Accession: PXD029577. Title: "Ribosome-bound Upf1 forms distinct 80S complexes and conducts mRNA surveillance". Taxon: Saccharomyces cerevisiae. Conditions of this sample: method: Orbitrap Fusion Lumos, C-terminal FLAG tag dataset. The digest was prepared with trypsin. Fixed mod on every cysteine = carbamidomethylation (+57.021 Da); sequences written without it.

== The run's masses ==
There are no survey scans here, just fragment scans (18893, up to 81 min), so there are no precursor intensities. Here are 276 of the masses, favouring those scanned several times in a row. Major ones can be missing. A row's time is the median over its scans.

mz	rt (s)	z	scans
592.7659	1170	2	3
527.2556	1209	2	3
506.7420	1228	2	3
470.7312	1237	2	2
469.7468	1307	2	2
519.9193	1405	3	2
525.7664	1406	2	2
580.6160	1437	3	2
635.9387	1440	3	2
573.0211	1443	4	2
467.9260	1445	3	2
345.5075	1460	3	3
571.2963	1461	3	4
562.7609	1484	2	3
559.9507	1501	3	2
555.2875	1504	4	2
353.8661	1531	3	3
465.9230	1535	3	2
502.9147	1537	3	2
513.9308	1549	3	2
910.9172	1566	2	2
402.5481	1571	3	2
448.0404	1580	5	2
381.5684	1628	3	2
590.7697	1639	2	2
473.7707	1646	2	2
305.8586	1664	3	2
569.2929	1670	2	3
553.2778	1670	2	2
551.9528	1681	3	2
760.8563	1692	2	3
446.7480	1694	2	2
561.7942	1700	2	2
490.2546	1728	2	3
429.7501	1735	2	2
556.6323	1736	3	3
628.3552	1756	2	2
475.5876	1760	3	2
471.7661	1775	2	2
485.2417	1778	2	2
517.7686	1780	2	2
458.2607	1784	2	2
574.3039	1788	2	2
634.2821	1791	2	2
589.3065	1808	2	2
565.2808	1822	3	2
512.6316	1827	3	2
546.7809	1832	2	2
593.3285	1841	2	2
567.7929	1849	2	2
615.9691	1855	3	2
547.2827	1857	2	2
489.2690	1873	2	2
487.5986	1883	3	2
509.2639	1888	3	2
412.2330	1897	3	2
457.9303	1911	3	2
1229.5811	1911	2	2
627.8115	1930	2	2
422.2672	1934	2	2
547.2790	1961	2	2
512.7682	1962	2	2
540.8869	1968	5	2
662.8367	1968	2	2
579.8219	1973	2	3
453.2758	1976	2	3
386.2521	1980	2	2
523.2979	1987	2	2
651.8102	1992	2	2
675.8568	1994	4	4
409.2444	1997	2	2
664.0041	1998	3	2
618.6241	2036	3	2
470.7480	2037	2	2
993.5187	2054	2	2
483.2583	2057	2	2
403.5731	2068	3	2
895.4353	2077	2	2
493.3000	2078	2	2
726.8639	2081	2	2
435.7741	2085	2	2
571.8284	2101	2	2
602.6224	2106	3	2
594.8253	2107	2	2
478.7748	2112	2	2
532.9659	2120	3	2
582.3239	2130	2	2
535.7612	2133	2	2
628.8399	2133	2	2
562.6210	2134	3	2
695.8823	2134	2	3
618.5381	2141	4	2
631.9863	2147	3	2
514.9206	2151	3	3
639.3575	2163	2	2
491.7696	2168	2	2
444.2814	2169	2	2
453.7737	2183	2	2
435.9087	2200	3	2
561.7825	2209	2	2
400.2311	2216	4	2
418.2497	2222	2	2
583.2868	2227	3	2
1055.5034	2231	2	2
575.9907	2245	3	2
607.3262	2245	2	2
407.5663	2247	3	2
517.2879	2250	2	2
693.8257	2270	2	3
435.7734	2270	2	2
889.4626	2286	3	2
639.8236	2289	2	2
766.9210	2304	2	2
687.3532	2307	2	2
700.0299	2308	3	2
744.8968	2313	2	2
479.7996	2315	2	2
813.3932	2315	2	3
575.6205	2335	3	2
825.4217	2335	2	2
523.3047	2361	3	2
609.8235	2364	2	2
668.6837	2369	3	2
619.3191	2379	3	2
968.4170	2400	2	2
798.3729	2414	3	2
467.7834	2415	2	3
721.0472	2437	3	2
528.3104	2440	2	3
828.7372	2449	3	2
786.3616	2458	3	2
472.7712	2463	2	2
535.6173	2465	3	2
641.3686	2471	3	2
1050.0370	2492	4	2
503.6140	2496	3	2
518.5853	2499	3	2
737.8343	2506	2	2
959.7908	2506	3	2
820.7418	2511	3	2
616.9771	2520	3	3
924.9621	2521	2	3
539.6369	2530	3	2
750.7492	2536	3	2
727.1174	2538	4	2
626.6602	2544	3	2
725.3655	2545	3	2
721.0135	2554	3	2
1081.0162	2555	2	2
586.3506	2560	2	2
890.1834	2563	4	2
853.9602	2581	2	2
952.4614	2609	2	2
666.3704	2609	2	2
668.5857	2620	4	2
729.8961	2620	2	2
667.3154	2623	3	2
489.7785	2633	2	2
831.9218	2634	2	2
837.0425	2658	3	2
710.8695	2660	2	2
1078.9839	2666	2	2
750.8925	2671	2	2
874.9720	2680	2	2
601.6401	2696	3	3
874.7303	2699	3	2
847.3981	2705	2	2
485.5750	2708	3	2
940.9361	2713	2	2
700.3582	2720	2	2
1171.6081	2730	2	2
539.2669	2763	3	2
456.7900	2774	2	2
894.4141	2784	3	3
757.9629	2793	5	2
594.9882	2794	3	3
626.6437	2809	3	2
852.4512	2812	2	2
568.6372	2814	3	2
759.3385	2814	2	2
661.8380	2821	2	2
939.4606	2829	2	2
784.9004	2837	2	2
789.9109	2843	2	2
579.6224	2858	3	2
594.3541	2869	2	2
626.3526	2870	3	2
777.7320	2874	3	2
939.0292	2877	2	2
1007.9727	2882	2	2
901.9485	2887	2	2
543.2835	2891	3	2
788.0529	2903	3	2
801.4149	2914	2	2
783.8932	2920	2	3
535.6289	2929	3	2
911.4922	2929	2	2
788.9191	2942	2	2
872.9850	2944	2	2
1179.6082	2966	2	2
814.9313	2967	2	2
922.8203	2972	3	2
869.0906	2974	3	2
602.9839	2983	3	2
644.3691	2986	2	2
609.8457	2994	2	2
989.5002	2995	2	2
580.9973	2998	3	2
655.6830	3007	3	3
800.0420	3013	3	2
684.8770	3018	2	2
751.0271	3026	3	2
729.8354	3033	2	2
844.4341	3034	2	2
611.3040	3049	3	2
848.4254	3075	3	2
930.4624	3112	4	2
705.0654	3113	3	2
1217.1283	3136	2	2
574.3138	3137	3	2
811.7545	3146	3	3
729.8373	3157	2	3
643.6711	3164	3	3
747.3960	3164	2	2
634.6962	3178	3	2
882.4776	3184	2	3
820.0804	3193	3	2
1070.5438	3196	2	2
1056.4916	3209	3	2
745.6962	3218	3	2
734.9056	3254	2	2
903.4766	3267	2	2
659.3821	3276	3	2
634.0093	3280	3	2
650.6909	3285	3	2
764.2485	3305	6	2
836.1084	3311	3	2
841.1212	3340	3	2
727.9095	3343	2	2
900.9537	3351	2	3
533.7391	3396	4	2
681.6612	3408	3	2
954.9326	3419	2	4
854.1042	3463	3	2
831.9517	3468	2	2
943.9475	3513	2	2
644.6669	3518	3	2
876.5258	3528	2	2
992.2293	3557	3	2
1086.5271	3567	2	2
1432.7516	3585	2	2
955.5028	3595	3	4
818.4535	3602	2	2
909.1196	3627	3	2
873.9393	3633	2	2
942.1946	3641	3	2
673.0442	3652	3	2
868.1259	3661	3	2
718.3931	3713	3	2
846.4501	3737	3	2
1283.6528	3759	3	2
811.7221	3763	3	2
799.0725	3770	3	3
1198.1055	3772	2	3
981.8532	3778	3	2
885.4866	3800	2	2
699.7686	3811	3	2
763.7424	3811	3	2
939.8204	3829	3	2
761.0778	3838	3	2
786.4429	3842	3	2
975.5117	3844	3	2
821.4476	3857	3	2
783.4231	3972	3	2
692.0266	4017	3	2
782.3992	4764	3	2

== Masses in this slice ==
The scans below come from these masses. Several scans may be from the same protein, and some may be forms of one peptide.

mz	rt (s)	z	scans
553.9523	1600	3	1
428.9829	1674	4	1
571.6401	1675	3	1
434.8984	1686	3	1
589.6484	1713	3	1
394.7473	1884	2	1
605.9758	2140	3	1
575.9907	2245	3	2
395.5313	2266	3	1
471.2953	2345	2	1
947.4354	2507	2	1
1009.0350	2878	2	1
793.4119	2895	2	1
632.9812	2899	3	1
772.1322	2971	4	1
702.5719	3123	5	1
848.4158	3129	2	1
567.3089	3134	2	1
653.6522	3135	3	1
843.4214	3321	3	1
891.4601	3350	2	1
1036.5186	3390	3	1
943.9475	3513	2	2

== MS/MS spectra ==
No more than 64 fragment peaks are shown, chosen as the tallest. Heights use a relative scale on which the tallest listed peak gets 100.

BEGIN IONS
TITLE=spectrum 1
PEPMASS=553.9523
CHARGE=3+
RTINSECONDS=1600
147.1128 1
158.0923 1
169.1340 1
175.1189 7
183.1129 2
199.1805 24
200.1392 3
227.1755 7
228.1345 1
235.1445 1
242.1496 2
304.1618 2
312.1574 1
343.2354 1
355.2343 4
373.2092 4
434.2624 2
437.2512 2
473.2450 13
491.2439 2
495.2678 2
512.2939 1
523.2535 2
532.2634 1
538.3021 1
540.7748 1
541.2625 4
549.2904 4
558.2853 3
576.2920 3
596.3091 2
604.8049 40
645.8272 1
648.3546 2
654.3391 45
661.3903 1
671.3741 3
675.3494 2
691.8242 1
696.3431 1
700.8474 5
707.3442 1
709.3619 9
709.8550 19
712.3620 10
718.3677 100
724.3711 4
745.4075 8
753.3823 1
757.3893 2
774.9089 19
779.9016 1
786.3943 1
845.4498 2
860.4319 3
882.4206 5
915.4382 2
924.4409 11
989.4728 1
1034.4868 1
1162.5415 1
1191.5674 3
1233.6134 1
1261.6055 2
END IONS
Peptide matches: {"KVESNIEDPVDSSIK": "near certain"}
Source protein: rRNA biogenesis protein RRP5 (RRP5, Q05022)
What each peak is:
654.3391 → b6-NH3
745.4075 → y7
373.2092 → y7^2
549.2904 → y5
541.2625 → b5-NH3
860.4319 → y8
558.2853 → b5
671.3741 → b6
648.3546 → y6
434.2624 → y4
915.4382 → b8
312.1574 → int(DPV)
147.1128 → y1
691.8242 → b13-H2O^2
532.2634 → y5-NH3
989.4728 → y9

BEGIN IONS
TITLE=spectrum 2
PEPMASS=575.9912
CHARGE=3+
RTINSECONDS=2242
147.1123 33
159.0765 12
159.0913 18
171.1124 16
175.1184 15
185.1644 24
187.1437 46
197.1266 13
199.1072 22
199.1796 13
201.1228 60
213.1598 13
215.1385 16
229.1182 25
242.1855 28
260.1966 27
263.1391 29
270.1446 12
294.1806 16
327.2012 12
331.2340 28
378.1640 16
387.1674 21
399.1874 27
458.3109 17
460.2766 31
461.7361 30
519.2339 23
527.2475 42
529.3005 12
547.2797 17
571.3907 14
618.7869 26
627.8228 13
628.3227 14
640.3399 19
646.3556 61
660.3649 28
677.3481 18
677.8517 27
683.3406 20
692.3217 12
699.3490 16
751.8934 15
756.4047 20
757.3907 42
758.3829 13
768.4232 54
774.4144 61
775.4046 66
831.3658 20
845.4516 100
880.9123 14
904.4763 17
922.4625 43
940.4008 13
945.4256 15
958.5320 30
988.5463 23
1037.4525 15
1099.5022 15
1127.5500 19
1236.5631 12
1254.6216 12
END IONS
Peptide matches: {"IKPTAEQLAQWEALK": "near certain"}
Source protein: Small ribosomal subunit protein uS7m (RSM7, P47150)
What each peak is:
845.4516 → y7
774.4144 → y6
646.3556 → y5
768.4232 → b7
757.3907 → y6-NH3
527.2475 → int(PTAEQ)
147.1123 → y1
460.2766 → y4
958.5320 → y8
242.1855 → b2
331.2340 → y3
399.1874 → int(PTAE)
260.1966 → y2
387.1674 → int(WEA)
756.4047 → y6-H2O
159.0913 → imm W
327.2012 → int(KPT)
270.1446 → int(PTA)

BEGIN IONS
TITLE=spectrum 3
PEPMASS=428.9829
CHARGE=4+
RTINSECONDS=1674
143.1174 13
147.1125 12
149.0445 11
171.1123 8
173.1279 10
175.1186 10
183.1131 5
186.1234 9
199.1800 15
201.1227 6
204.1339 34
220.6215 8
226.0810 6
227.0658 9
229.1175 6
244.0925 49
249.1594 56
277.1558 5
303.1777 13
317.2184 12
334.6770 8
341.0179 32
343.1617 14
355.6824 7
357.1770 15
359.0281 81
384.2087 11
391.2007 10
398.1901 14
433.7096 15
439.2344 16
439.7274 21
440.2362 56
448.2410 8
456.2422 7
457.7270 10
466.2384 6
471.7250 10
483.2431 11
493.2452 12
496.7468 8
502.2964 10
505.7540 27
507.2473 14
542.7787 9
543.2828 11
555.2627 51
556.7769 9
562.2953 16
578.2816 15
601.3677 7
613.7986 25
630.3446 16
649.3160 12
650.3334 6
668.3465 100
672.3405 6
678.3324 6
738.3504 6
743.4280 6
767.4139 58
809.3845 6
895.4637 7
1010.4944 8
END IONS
Peptide matches: {"VASIDREHGFVNAIGK": "very likely"}
Source protein: rRNA biogenesis protein RRP5 (RRP5, Q05022)
What each peak is:
204.1339 → y2
143.1174 → a2
147.1125 → y1
317.2184 → y3
483.2431 → b9^2
502.2964 → y5
556.7769 → b10^2
186.1234 → y2-H2O
171.1123 → b2
601.3677 → y6
466.2384 → b13^3

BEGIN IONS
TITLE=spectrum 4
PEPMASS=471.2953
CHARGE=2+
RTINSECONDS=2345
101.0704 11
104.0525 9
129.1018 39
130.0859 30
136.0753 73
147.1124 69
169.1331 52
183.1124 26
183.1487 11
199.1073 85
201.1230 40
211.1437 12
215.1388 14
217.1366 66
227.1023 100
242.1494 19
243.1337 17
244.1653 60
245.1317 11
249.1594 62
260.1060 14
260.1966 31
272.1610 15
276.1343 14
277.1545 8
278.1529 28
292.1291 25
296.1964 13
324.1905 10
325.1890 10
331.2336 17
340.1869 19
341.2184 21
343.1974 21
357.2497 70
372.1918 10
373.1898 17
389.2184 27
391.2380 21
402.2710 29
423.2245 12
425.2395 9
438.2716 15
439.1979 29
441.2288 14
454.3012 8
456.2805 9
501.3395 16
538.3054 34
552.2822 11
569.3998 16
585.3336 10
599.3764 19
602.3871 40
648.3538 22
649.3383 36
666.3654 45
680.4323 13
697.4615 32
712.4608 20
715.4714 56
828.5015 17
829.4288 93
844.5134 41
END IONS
Peptide matches: {"IMQIVLPK": "near certain"}
Source protein: Alpha-1,2-mannosyltransferase ALG9 (ALG9, P53868)
What each peak is:
357.2497 → y3
147.1124 → y1
217.1366 → a2
244.1653 → y2
129.1018 → y1-H2O
697.4615 → y6
130.0859 → y1-NH3
341.2184 → int(QIV)
828.5015 → y7
373.1898 → b3
569.3998 → y5
680.4323 → y6-NH3
245.1317 → b2
101.0704 → imm Q
104.0525 → imm M
454.3012 → int(QIVL)

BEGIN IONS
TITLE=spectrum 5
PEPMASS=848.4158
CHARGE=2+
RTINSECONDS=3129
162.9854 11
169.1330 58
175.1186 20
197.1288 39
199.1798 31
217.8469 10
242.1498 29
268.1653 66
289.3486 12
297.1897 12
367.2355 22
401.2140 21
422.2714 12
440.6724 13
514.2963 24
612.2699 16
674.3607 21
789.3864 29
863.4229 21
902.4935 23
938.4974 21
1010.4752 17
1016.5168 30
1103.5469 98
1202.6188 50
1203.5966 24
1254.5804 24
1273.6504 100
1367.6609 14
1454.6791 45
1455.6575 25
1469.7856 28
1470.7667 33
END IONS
Peptide matches: {"LQSLDEFFSDIPER": "near certain"}
Source protein: AP-3 complex subunit beta (APL6, P46682)
What each peak is:
1454.6791 → y12
242.1498 → b2
1254.5804 → y10
514.2963 → y4
863.4229 → y7
401.2140 → y3
175.1186 → y1
1367.6609 → y11

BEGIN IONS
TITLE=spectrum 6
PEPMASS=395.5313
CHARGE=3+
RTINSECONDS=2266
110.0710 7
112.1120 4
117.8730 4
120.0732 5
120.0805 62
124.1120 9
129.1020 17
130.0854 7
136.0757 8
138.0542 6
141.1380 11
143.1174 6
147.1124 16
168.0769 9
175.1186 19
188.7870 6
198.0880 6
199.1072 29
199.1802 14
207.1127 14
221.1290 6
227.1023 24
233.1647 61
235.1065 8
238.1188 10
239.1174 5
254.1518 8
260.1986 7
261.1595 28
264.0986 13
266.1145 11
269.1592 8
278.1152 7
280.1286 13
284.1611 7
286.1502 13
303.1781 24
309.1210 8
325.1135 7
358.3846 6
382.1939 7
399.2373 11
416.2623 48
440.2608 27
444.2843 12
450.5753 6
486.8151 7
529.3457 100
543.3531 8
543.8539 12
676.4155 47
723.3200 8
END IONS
Peptide matches: {"KHVEDCIQR": "very likely"}
Source protein: E3 ubiquitin-protein ligase PIB1 (PIB1, Q06651)
What each peak is:
416.2623 → y3
303.1781 → y2
175.1186 → y1
286.1502 → y2-NH3
399.2373 → y3-NH3
110.0710 → imm H

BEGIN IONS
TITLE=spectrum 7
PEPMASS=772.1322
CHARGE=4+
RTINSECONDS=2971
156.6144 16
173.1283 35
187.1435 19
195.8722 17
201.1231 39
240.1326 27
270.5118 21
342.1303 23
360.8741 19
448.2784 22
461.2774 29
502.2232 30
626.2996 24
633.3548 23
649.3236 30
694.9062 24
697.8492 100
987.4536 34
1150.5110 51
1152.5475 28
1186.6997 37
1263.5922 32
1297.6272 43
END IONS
Peptide matches: {"DVDWDKLDYLVIDTPPGTSDEHISINK": "toss-up"}
Source protein: Cytosolic Fe-S cluster assembly factor NBP35 (NBP35, P52920), if the peptide is right
What each peak is:
697.8492 → y13^2
1150.5110 → b9
1297.6272 → y12
201.1231 → int(IS)
173.1283 → int(IS-CO)
987.4536 → b8
1263.5922 → b10
649.3236 → y12^2
461.2774 → y4

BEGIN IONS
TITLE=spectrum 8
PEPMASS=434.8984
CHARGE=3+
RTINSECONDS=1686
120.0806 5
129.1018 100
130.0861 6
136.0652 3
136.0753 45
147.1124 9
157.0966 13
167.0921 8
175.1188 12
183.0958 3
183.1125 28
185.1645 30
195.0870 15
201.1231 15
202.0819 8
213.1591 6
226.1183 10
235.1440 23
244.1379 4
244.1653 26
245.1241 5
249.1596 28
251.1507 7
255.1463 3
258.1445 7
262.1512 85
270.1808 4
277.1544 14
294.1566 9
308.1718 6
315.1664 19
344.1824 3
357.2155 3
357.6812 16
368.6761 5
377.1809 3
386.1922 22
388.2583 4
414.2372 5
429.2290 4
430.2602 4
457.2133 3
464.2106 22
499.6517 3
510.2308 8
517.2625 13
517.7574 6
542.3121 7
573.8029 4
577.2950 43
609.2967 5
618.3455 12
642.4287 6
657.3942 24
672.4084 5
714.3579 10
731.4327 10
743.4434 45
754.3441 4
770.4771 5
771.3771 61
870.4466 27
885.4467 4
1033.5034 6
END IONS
Peptide matches: {"GVIYVGHLSDSR": "near certain"}
Source protein: rRNA biogenesis protein RRP5 (RRP5, Q05022)
What each peak is:
129.1018 → a2
262.1512 → y2
771.3771 → y7
136.0753 → imm Y
577.2950 → y5
185.1645 → int(VI-CO)
249.1596 → int(IY-CO)
183.1125 → int(LS-H2O)
870.4466 → y8
464.2106 → y4
386.1922 → y7^2
357.6812 → y6^2
195.0870 → int(GH)
201.1231 → int(LS)
277.1544 → int(IY)
157.0966 → b2
517.2625 → y9^2
175.1188 → y1
714.3579 → y6
294.1566 → int(VGH)
167.0921 → int(GH-CO)
251.1507 → int(HL)
1033.5034 → y9
213.1591 → int(VI)
308.1718 → int(GHL)
245.1241 → y2-NH3
429.2290 → precursor-NH3^3
270.1808 → b3
244.1379 → y2-H2O
754.3441 → y7-NH3
573.8029 → y10^2
377.1809 → y3

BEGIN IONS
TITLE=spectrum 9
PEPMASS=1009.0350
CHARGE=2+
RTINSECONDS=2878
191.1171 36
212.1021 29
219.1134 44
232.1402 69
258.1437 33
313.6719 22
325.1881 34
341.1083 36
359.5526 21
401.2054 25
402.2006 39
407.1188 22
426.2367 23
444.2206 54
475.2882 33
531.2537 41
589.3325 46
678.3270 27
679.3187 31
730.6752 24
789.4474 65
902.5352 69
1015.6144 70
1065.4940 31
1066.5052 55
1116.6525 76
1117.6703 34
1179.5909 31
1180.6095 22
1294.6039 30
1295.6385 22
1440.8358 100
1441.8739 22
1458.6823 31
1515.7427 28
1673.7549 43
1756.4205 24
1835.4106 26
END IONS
Peptide matches: {"FAENDPNLTLLSINSLQK": "very likely"}
Source protein: AP-3 complex subunit beta (APL6, P46682)
What each peak is:
1440.8358 → y13
1116.6525 → y10
1015.6144 → y9
902.5352 → y8
789.4474 → y7
589.3325 → y5
219.1134 → b2
402.2006 → int(SINS)
191.1171 → a2
325.1881 → int(PNL)
258.1437 → y2-NH3
475.2882 → y4
426.2367 → int(PNLT)

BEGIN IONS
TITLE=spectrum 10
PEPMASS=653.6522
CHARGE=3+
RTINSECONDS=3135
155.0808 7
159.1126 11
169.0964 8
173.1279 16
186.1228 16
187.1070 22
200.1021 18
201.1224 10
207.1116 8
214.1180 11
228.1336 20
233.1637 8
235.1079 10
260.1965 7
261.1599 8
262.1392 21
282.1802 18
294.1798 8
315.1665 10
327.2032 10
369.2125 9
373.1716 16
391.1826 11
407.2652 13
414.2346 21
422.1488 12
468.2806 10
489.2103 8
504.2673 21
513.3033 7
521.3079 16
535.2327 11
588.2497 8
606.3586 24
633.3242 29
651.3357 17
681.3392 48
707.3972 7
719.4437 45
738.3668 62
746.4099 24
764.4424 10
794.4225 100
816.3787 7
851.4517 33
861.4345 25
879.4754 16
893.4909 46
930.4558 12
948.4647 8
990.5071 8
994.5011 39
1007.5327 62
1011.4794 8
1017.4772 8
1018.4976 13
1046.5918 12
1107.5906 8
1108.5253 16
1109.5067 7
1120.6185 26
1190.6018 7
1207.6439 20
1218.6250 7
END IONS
Peptide matches: {"KLDEFIDSCLSFLEDK": "near certain"}
Source protein: V0 assembly protein 1 (VOA1, P53262)
What each peak is:
738.3668 → y6
851.4517 → y7
633.3242 → b5
861.4345 → b7
746.4099 → b6
504.2673 → y4
262.1392 → y2
651.3357 → y5
373.1716 → y3-H2O
930.4558 → b8-H2O
391.1826 → y3
948.4647 → b8
1011.4794 → y8
Probable second peptide in the scan: VSLNVLCNFIK (2+, m/z 653.86): b2 187.1070, y2 260.1965, y3 407.2652, b4 414.2346, b5 513.3033, y4 521.3079, y5 681.3392, y6 794.4225, y7 893.4909, y8 1007.5327, y9 1120.6185, y10 1207.6439

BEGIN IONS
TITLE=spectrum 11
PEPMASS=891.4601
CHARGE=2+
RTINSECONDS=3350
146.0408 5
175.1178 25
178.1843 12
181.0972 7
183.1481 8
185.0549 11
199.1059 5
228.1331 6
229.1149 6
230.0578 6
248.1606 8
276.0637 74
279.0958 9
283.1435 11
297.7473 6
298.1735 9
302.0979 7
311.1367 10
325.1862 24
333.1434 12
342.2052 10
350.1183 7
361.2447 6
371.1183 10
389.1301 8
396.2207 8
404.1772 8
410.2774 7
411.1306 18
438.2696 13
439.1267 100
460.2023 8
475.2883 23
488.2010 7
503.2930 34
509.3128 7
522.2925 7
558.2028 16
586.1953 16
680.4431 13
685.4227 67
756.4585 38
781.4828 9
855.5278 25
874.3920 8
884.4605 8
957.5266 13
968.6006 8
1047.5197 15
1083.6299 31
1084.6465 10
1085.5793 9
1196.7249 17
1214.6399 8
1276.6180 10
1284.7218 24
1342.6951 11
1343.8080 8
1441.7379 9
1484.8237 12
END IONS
Peptide matches: {"CDYFIDIVAPINLTK": "near certain"}
Source protein: Alpha-1,2-mannosyltransferase ALG9 (ALG9, P53868)
What each peak is:
439.1267 → b3
276.0637 → b2
685.4227 → y6
756.4585 → y7
1083.6299 → y10
855.5278 → y8
325.1862 → int(PIN)
475.2883 → y4
411.1306 → a3
1196.7249 → y11
558.2028 → a4
586.1953 → b4
438.2696 → int(PINL)
283.1435 → int(YF-CO)
311.1367 → int(YF)
279.0958 → int(DY)
968.6006 → y9
396.2207 → int(APIN)
1343.8080 → y12
248.1606 → y2
361.2447 → y3
228.1331 → int(IN)

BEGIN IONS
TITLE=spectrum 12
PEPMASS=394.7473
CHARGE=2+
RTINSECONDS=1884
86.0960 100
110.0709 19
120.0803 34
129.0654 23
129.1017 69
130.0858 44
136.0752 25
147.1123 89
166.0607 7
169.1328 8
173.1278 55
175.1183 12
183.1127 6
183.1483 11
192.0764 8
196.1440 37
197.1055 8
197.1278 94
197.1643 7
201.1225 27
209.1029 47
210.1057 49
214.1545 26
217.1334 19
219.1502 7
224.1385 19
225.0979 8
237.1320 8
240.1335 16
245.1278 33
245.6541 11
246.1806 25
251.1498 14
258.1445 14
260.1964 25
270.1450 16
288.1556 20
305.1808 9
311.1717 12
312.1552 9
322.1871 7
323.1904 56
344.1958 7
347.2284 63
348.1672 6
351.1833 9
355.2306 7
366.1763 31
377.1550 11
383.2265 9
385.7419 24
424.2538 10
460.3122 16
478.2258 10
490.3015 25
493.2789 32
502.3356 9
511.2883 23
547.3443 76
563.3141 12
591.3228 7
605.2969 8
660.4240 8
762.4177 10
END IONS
Peptide matches: {"QISLSLK": "near certain"}
Source protein: rRNA biogenesis protein RRP5 (RRP5, Q05022)
What each peak is:
86.0960 → imm L/I
147.1123 → y1
547.3443 → y5
129.1017 → y1-H2O
347.2284 → y3
130.0858 → y1-NH3
214.1545 → a2
260.1964 → y2
385.7419 → precursor-H2O^2
511.2883 → b5-H2O
288.1556 → int(SLS)
224.1385 → b2-H2O
460.3122 → y4
270.1450 → int(SLS-H2O)
311.1717 → b3-H2O
424.2538 → b4-H2O
312.1552 → b3-NH3
660.4240 → y6

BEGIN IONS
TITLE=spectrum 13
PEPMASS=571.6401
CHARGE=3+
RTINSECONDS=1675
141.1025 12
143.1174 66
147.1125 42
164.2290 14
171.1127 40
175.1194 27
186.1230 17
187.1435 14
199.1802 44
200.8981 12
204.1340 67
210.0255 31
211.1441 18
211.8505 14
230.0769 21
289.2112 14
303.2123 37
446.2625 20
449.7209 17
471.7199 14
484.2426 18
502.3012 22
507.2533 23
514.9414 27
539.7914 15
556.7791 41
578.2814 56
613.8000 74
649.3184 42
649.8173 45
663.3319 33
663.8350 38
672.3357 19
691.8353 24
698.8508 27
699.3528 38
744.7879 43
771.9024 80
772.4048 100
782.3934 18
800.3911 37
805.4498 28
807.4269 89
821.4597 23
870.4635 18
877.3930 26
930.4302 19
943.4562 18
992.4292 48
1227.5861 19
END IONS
Same neutral mass as scan 3, at another charge and at about the same time. Shared peaks include that scan's b2, b10^2, y1, y2 and y5.
Peptide matches: {"VASIDREHGFVNAIGK": "near certain"}
Source protein: rRNA biogenesis protein RRP5 (RRP5, Q05022)
What each peak is:
772.4048 → y14^2 13C
807.4269 → y15^2
771.9024 → y14^2
204.1340 → y2
143.1174 → a2
147.1125 → y1
556.7791 → b10^2
171.1127 → b2
663.8350 → b12^2 13C
699.3528 → b13^2 13C
663.3319 → b12^2
805.4498 → y8
514.9414 → y14^3
698.8508 → b13^2
502.3012 → y5
186.1230 → y2-H2O

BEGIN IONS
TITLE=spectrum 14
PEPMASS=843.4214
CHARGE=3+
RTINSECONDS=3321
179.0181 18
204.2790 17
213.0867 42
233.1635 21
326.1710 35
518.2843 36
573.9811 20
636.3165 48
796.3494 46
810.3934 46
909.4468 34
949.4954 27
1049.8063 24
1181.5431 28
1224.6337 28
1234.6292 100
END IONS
Peptide matches: {"FLQEYDISNAIPDIVYEGVNTK": "very likely"}
Source protein: SAGA complex subunit SPT7 (SPT7, P35177)
What each peak is:
1234.6292 → y11
810.3934 → y7
796.3494 → b6
213.0867 → int(PD)
518.2843 → y5
326.1710 → int(IPD)
909.4468 → b7
1181.5431 → b10
233.1635 → a2

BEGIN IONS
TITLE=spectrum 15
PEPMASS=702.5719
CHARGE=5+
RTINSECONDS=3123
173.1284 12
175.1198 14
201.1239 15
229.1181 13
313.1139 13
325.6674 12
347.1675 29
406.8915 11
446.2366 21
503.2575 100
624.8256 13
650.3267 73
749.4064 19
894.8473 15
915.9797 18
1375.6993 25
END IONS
Peptide matches: {"LDNTVNVTGLAHITEIADKKPEDLSALFGVGDR": "toss-up"}
Source protein: rRNA biogenesis protein RRP5 (RRP5, Q05022), if the peptide is right
What each peak is:
503.2575 → y5
650.3267 → y6
347.1675 → y3
1375.6993 → y13
446.2366 → y4
201.1239 → a2
175.1198 → y1
229.1181 → b2
325.6674 → y6^2

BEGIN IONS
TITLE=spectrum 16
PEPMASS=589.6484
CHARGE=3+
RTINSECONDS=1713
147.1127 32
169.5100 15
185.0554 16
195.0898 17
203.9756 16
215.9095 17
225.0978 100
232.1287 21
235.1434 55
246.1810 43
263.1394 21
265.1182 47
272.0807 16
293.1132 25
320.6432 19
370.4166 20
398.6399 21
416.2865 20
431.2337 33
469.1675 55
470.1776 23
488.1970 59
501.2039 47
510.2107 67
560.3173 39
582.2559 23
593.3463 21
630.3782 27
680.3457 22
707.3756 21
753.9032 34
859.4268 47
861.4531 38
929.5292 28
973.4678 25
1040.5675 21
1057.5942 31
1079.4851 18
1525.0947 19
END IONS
Peptide matches: {"SHEDLKQGEIVDGIVK": "near certain"}
Source protein: rRNA biogenesis protein RRP5 (RRP5, Q05022)
What each peak is:
225.0978 → b2
469.1675 → b4
246.1810 → y2
147.1127 → y1
1057.5942 → y10
929.5292 → y9
630.3782 → y6
582.2559 → b5
593.3463 → y11^2
1040.5675 → y10-NH3
416.2865 → y4

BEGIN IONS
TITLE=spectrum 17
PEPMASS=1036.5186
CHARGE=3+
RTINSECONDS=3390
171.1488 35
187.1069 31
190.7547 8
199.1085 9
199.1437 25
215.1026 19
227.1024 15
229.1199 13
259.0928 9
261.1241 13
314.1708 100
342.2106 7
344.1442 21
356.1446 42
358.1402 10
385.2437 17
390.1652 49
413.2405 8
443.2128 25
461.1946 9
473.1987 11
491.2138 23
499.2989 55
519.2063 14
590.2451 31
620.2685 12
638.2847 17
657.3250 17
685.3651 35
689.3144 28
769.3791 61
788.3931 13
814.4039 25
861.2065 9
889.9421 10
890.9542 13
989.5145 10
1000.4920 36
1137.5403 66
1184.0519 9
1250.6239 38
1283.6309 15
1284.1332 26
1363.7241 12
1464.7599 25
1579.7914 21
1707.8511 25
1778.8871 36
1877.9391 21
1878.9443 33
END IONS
Peptide matches: {"VVDVEPEEYAVVAQDTIIHWEGEPINR": "near certain"}
Source protein: Cell division control protein 48 (CDC48, P25694)
What each peak is:
314.1708 → b3
1137.5403 → y9
499.2989 → y4
356.1446 → int(EPE)
1250.6239 → y10
1778.8871 → y15
1000.4920 → y8
171.1488 → a2
685.3651 → y6
1878.9443 → y16 13C
590.2451 → int(PEEYA)
187.1069 → int(VD-CO)
689.3144 → int(PEEYAV)
1284.1332 → y22^2 13C
443.2128 → int(VDVE)
199.1437 → b2
814.4039 → y7
1464.7599 → y12
1707.8511 → y14
1877.9391 → y16
1579.7914 → y13
344.1442 → int(DVE)
215.1026 → int(VD)
385.2437 → a4
227.1024 → int(EP)
1283.6309 → y22^2
519.2063 → int(PEEY)
229.1199 → int(VE)
1363.7241 → y11
889.9421 → y15^2
259.0928 → int(EE)
199.1085 → int(EP-CO)
413.2405 → b4

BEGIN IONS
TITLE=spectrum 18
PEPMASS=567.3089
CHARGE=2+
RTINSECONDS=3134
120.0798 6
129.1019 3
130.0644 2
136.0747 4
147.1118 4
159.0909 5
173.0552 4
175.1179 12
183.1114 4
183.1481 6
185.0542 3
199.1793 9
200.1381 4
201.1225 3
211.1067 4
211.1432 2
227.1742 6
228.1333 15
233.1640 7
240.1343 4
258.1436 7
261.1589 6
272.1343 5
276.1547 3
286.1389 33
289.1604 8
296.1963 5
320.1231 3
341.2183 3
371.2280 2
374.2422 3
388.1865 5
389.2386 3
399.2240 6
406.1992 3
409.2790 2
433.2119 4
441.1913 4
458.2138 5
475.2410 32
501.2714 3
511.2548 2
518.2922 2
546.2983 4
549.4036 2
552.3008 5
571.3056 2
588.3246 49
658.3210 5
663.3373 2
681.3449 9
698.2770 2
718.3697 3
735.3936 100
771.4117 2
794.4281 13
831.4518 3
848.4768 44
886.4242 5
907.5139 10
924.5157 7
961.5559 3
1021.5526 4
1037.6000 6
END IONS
Peptide matches: {"GDILFLWNR": "near certain"}
Source protein: Signal peptidase complex catalytic subunit SEC11 (SEC11, P15367)
What each peak is:
735.3936 → y5
588.3246 → y4
848.4768 → y6
286.1389 → b3
475.2410 → y3
175.1179 → y1
199.1793 → int(IL-CO)
289.1604 → y2
258.1436 → a3
233.1640 → int(LF-CO)
261.1589 → int(LF)
227.1742 → int(IL)
120.0798 → imm F
399.2240 → b4
458.2138 → y3-NH3
272.1343 → y2-NH3
159.0909 → imm W
546.2983 → b5
173.0552 → b2
961.5559 → y7
718.3697 → y5-NH3
831.4518 → y6-NH3
374.2422 → int(ILF)
371.2280 → a4

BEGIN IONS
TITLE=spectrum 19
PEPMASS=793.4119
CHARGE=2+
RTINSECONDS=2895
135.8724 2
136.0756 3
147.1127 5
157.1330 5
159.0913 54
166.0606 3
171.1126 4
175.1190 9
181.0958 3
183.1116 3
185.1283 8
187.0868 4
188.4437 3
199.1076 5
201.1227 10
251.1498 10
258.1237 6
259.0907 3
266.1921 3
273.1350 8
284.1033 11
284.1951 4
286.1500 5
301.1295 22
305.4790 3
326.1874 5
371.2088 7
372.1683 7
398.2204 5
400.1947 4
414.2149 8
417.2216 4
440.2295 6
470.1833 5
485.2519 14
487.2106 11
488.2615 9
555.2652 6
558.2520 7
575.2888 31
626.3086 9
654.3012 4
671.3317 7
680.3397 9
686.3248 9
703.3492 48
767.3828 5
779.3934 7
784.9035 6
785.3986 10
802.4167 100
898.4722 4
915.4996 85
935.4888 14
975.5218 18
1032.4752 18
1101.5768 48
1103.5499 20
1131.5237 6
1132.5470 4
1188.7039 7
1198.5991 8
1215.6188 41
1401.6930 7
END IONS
Peptide matches: {"IAWNWIVQSANQR": "near certain"}
Source protein: Small ribosomal subunit protein uS7m (RSM7, P47150)
What each peak is:
802.4167 → y7
915.4996 → y8
159.0913 → imm W
1101.5768 → y9
703.3492 → y6
1215.6188 → y10
575.2888 → y5
301.1295 → int(WN)
485.2519 → b4
487.2106 → int(WNW)
785.3986 → y7-NH3
175.1190 → y1
488.2615 → y4
686.3248 → y6-NH3
185.1283 → b2
414.2149 → int(NWI)
273.1350 → int(WN-CO)
1198.5991 → y10-NH3
671.3317 → b5
372.1683 → int(AWN)
371.2088 → b3
1401.6930 → y11
784.9035 → precursor-NH3^2
258.1237 → int(AW)
157.1330 → a2
767.3828 → b6-NH3
286.1500 → y2-NH3
654.3012 → b5-NH3
898.4722 → y8-NH3
417.2216 → y3
400.1947 → y3-NH3

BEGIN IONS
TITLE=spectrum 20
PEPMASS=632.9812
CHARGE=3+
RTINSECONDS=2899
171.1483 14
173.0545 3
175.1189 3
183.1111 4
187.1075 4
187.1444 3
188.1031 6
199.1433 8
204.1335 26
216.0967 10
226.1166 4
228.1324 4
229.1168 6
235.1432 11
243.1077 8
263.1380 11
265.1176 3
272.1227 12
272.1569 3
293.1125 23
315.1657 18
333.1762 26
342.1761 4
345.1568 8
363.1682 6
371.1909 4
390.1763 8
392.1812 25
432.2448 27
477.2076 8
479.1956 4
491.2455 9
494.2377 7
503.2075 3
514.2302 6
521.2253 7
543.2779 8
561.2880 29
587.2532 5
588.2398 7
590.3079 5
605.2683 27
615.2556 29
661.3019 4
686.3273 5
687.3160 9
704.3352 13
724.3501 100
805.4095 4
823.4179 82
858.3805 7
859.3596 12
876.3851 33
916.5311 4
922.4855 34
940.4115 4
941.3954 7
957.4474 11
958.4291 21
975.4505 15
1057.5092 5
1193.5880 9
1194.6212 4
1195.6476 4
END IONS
Peptide matches: {"NTFNQVGDVVVYEVEGK": "near certain"}
Source protein: Signal peptidase complex catalytic subunit SEC11 (SEC11, P15367)
What each peak is:
724.3501 → y6
823.4179 → y7
922.4855 → y8
876.3851 → b8
561.2880 → y5
605.2683 → b5
432.2448 → y4
333.1762 → y3
204.1335 → y2
392.1812 → int(VYE)
293.1125 → int(YE)
958.4291 → b9-NH3
315.1657 → y3-H2O
975.4505 → b9
171.1483 → int(VV-CO)
704.3352 → b6
859.3596 → b8-NH3
272.1227 → int(VGD)
263.1380 → int(VY)
235.1432 → int(VY-CO)
957.4474 → b9-H2O
216.0967 → b2
491.2455 → int(VVYE)
345.1568 → b3-H2O
390.1763 → int(FNQ)
543.2779 → y5-H2O
477.2076 → b4
243.1077 → int(NQ)
199.1433 → int(VV)
588.2398 → b5-NH3
521.2253 → int(YEVE)
858.3805 → b8-H2O
229.1168 → int(EV)
363.1682 → b3
188.1031 → a2
686.3273 → b6-H2O
587.2532 → b5-H2O
187.1075 → y2-NH3
805.4095 → y7-H2O
228.1324 → int(QV)
342.1761 → int(NQV)
371.1909 → int(VGDV)
173.0545 → int(GD)
265.1176 → int(YE-CO)

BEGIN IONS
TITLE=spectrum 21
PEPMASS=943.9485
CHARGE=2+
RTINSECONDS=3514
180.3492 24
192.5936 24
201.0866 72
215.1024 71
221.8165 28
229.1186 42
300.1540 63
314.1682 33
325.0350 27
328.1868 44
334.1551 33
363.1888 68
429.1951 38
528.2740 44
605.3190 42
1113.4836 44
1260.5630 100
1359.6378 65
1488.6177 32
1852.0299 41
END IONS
Peptide matches: {"VDIAEVFDTYEEITDK": "very likely"}
Source protein: rRNA biogenesis protein RRP5 (RRP5, Q05022)
What each peak is:
1260.5630 → y10
201.0866 → int(AE)
215.1024 → b2
363.1888 → y3
1359.6378 → y11
300.1540 → int(DIA)
328.1868 → b3
528.2740 → b5
1113.4836 → y9
605.3190 → y5
229.1186 → int(DI)

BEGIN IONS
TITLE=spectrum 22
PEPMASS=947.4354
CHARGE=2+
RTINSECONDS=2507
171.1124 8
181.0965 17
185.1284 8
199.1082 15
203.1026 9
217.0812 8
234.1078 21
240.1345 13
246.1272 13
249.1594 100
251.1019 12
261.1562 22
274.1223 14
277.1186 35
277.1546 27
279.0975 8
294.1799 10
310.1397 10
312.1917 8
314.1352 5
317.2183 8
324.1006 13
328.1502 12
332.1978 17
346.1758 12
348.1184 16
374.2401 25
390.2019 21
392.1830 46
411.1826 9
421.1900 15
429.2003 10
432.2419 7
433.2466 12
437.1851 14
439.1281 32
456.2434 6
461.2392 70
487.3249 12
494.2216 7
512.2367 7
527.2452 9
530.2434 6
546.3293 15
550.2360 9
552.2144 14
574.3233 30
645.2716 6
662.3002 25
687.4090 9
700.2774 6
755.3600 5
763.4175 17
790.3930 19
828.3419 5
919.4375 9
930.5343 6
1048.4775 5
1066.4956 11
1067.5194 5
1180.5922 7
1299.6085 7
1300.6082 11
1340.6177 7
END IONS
Peptide matches: {"YIDYCLFEKPTETTN": "near certain"}
Source protein: Alpha-1,2-mannosyltransferase ALG9 (ALG9, P53868)
What each peak is:
249.1594 → a2
392.1830 → b3
439.1281 → int(DYC)
277.1546 → b2
662.3002 → y6
390.2019 → int(LFE)
234.1078 → y2
790.3930 → y7
421.1900 → int(CLF)
552.2144 → int(IDYC)
437.1851 → int(YCL)
328.1502 → int(PTE)
1066.4956 → y9
429.2003 → int(PTET)
310.1397 → int(PTE-H2O)
919.4375 → y8
550.2360 → int(CLFE)
217.0812 → y2-NH3
456.2434 → int(EKPT)
645.2716 → y6-NH3
530.2434 → int(PTETT)

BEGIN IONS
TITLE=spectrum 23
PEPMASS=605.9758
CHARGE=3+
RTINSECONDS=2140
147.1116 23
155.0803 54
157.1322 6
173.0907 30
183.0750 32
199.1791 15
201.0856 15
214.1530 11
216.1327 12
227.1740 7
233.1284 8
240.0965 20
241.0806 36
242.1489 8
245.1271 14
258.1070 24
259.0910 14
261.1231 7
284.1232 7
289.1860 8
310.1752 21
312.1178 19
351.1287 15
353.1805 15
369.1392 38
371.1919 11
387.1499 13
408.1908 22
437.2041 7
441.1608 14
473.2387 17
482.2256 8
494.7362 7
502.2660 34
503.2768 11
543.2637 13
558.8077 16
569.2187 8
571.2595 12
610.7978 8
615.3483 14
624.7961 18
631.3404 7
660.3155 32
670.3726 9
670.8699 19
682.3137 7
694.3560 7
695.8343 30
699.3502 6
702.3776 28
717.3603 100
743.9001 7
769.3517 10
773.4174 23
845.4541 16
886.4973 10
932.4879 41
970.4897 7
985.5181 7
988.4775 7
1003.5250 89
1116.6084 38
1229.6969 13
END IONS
Peptide matches: {"EAEEQLIASKPFYYK": "near certain"}
Source protein: S-adenosylmethionine permease SAM3 (SAM3, Q08986)
What each peak is:
717.3603 → y5
1003.5250 → y8
932.4879 → y7
369.1392 → int(EEQ-H2O)
1116.6084 → y9
241.0806 → int(EE-H2O)
502.2660 → y8^2
183.0750 → b2-H2O
173.0907 → a2
258.1070 → int(EQ)
147.1116 → y1
408.1908 → int(PFY)
310.1752 → y2
240.0965 → int(EQ-H2O)
312.1178 → b3-H2O
670.8699 → y11-NH3^2
473.2387 → y3
558.8077 → y9^2
845.4541 → y6
199.1791 → int(LI-CO)
201.0856 → b2
353.1805 → int(EQL-H2O)
245.1271 → int(PF)
259.0910 → int(EE)
615.3483 → y10^2
441.1608 → b4-H2O
1229.6969 → y10
387.1499 → int(EEQ)
216.1327 → int(SK)
371.1919 → int(EQL)
214.1530 → int(QL-CO)
670.3726 → y11-H2O^2
569.2187 → b5-H2O
242.1489 → int(QL)
743.9001 → y12^2
985.5181 → y8-H2O
227.1740 → int(LI)

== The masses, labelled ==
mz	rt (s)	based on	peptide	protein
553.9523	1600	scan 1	KVESNIEDPVDSSIK	RRP5
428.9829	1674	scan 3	VASIDREHGFVNAIGK	RRP5
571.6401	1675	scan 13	VASIDREHGFVNAIGK	RRP5
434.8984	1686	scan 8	GVIYVGHLSDSR	RRP5
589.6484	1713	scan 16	SHEDLKQGEIVDGIVK	RRP5
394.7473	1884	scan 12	QISLSLK	RRP5
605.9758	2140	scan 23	EAEEQLIASKPFYYK	SAM3
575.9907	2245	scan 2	IKPTAEQLAQWEALK	RSM7
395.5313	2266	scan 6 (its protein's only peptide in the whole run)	KHVEDCIQR	PIB1 (rests on one peptide)
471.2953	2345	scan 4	IMQIVLPK	ALG9
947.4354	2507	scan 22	YIDYCLFEKPTETTN	ALG9
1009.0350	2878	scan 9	FAENDPNLTLLSINSLQK	APL6
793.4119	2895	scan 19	IAWNWIVQSANQR	RSM7
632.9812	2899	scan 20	NTFNQVGDVVVYEVEGK	SEC11
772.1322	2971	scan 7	DVDWDKLDYLVIDTPPGTSDEHISINK (uncertain)	NBP35, if the peptide is right
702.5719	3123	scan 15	LDNTVNVTGLAHITEIADKKPEDLSALFGVGDR (uncertain)	RRP5, if the peptide is right
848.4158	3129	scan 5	LQSLDEFFSDIPER	APL6
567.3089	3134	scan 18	GDILFLWNR	SEC11
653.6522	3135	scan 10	KLDEFIDSCLSFLEDK	VOA1
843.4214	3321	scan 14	FLQEYDISNAIPDIVYEGVNTK	SPT7
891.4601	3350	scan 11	CDYFIDIVAPINLTK	ALG9
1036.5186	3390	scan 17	VVDVEPEEYAVVAQDTIIHWEGEPINR	CDC48
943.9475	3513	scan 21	VDIAEVFDTYEEITDK	RRP5

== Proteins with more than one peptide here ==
- Scans 1, 3, 8, 12, 13, 16 and 21: 6 peptides of rRNA biogenesis protein RRP5 (RRP5, Q05022). These scans cover residues 722-733, 873-887, 922-937, 1060-1075, 1170-1185 and 1330-1336 of its 1729 residues. Scan 15 may belong here too.
- Scans 2 and 19: 2 peptides of Small ribosomal subunit protein uS7m (RSM7, P47150). These scans cover residues 88-102 and 191-203 of its 247 residues.
- Scans 4, 11 and 22: 3 peptides of Alpha-1,2-mannosyltransferase ALG9 (ALG9, P53868). These scans cover residues 468-482, 524-531 and 541-555 of its 555 residues.
- Scans 5 and 9: 2 peptides of AP-3 complex subunit beta (APL6, P46682). These scans cover residues 108-125 and 746-759 of its 809 residues.
- Scans 18 and 20: 2 peptides of Signal peptidase complex catalytic subunit SEC11 (SEC11, P15367). These scans cover residues 52-77 of its 167 residues.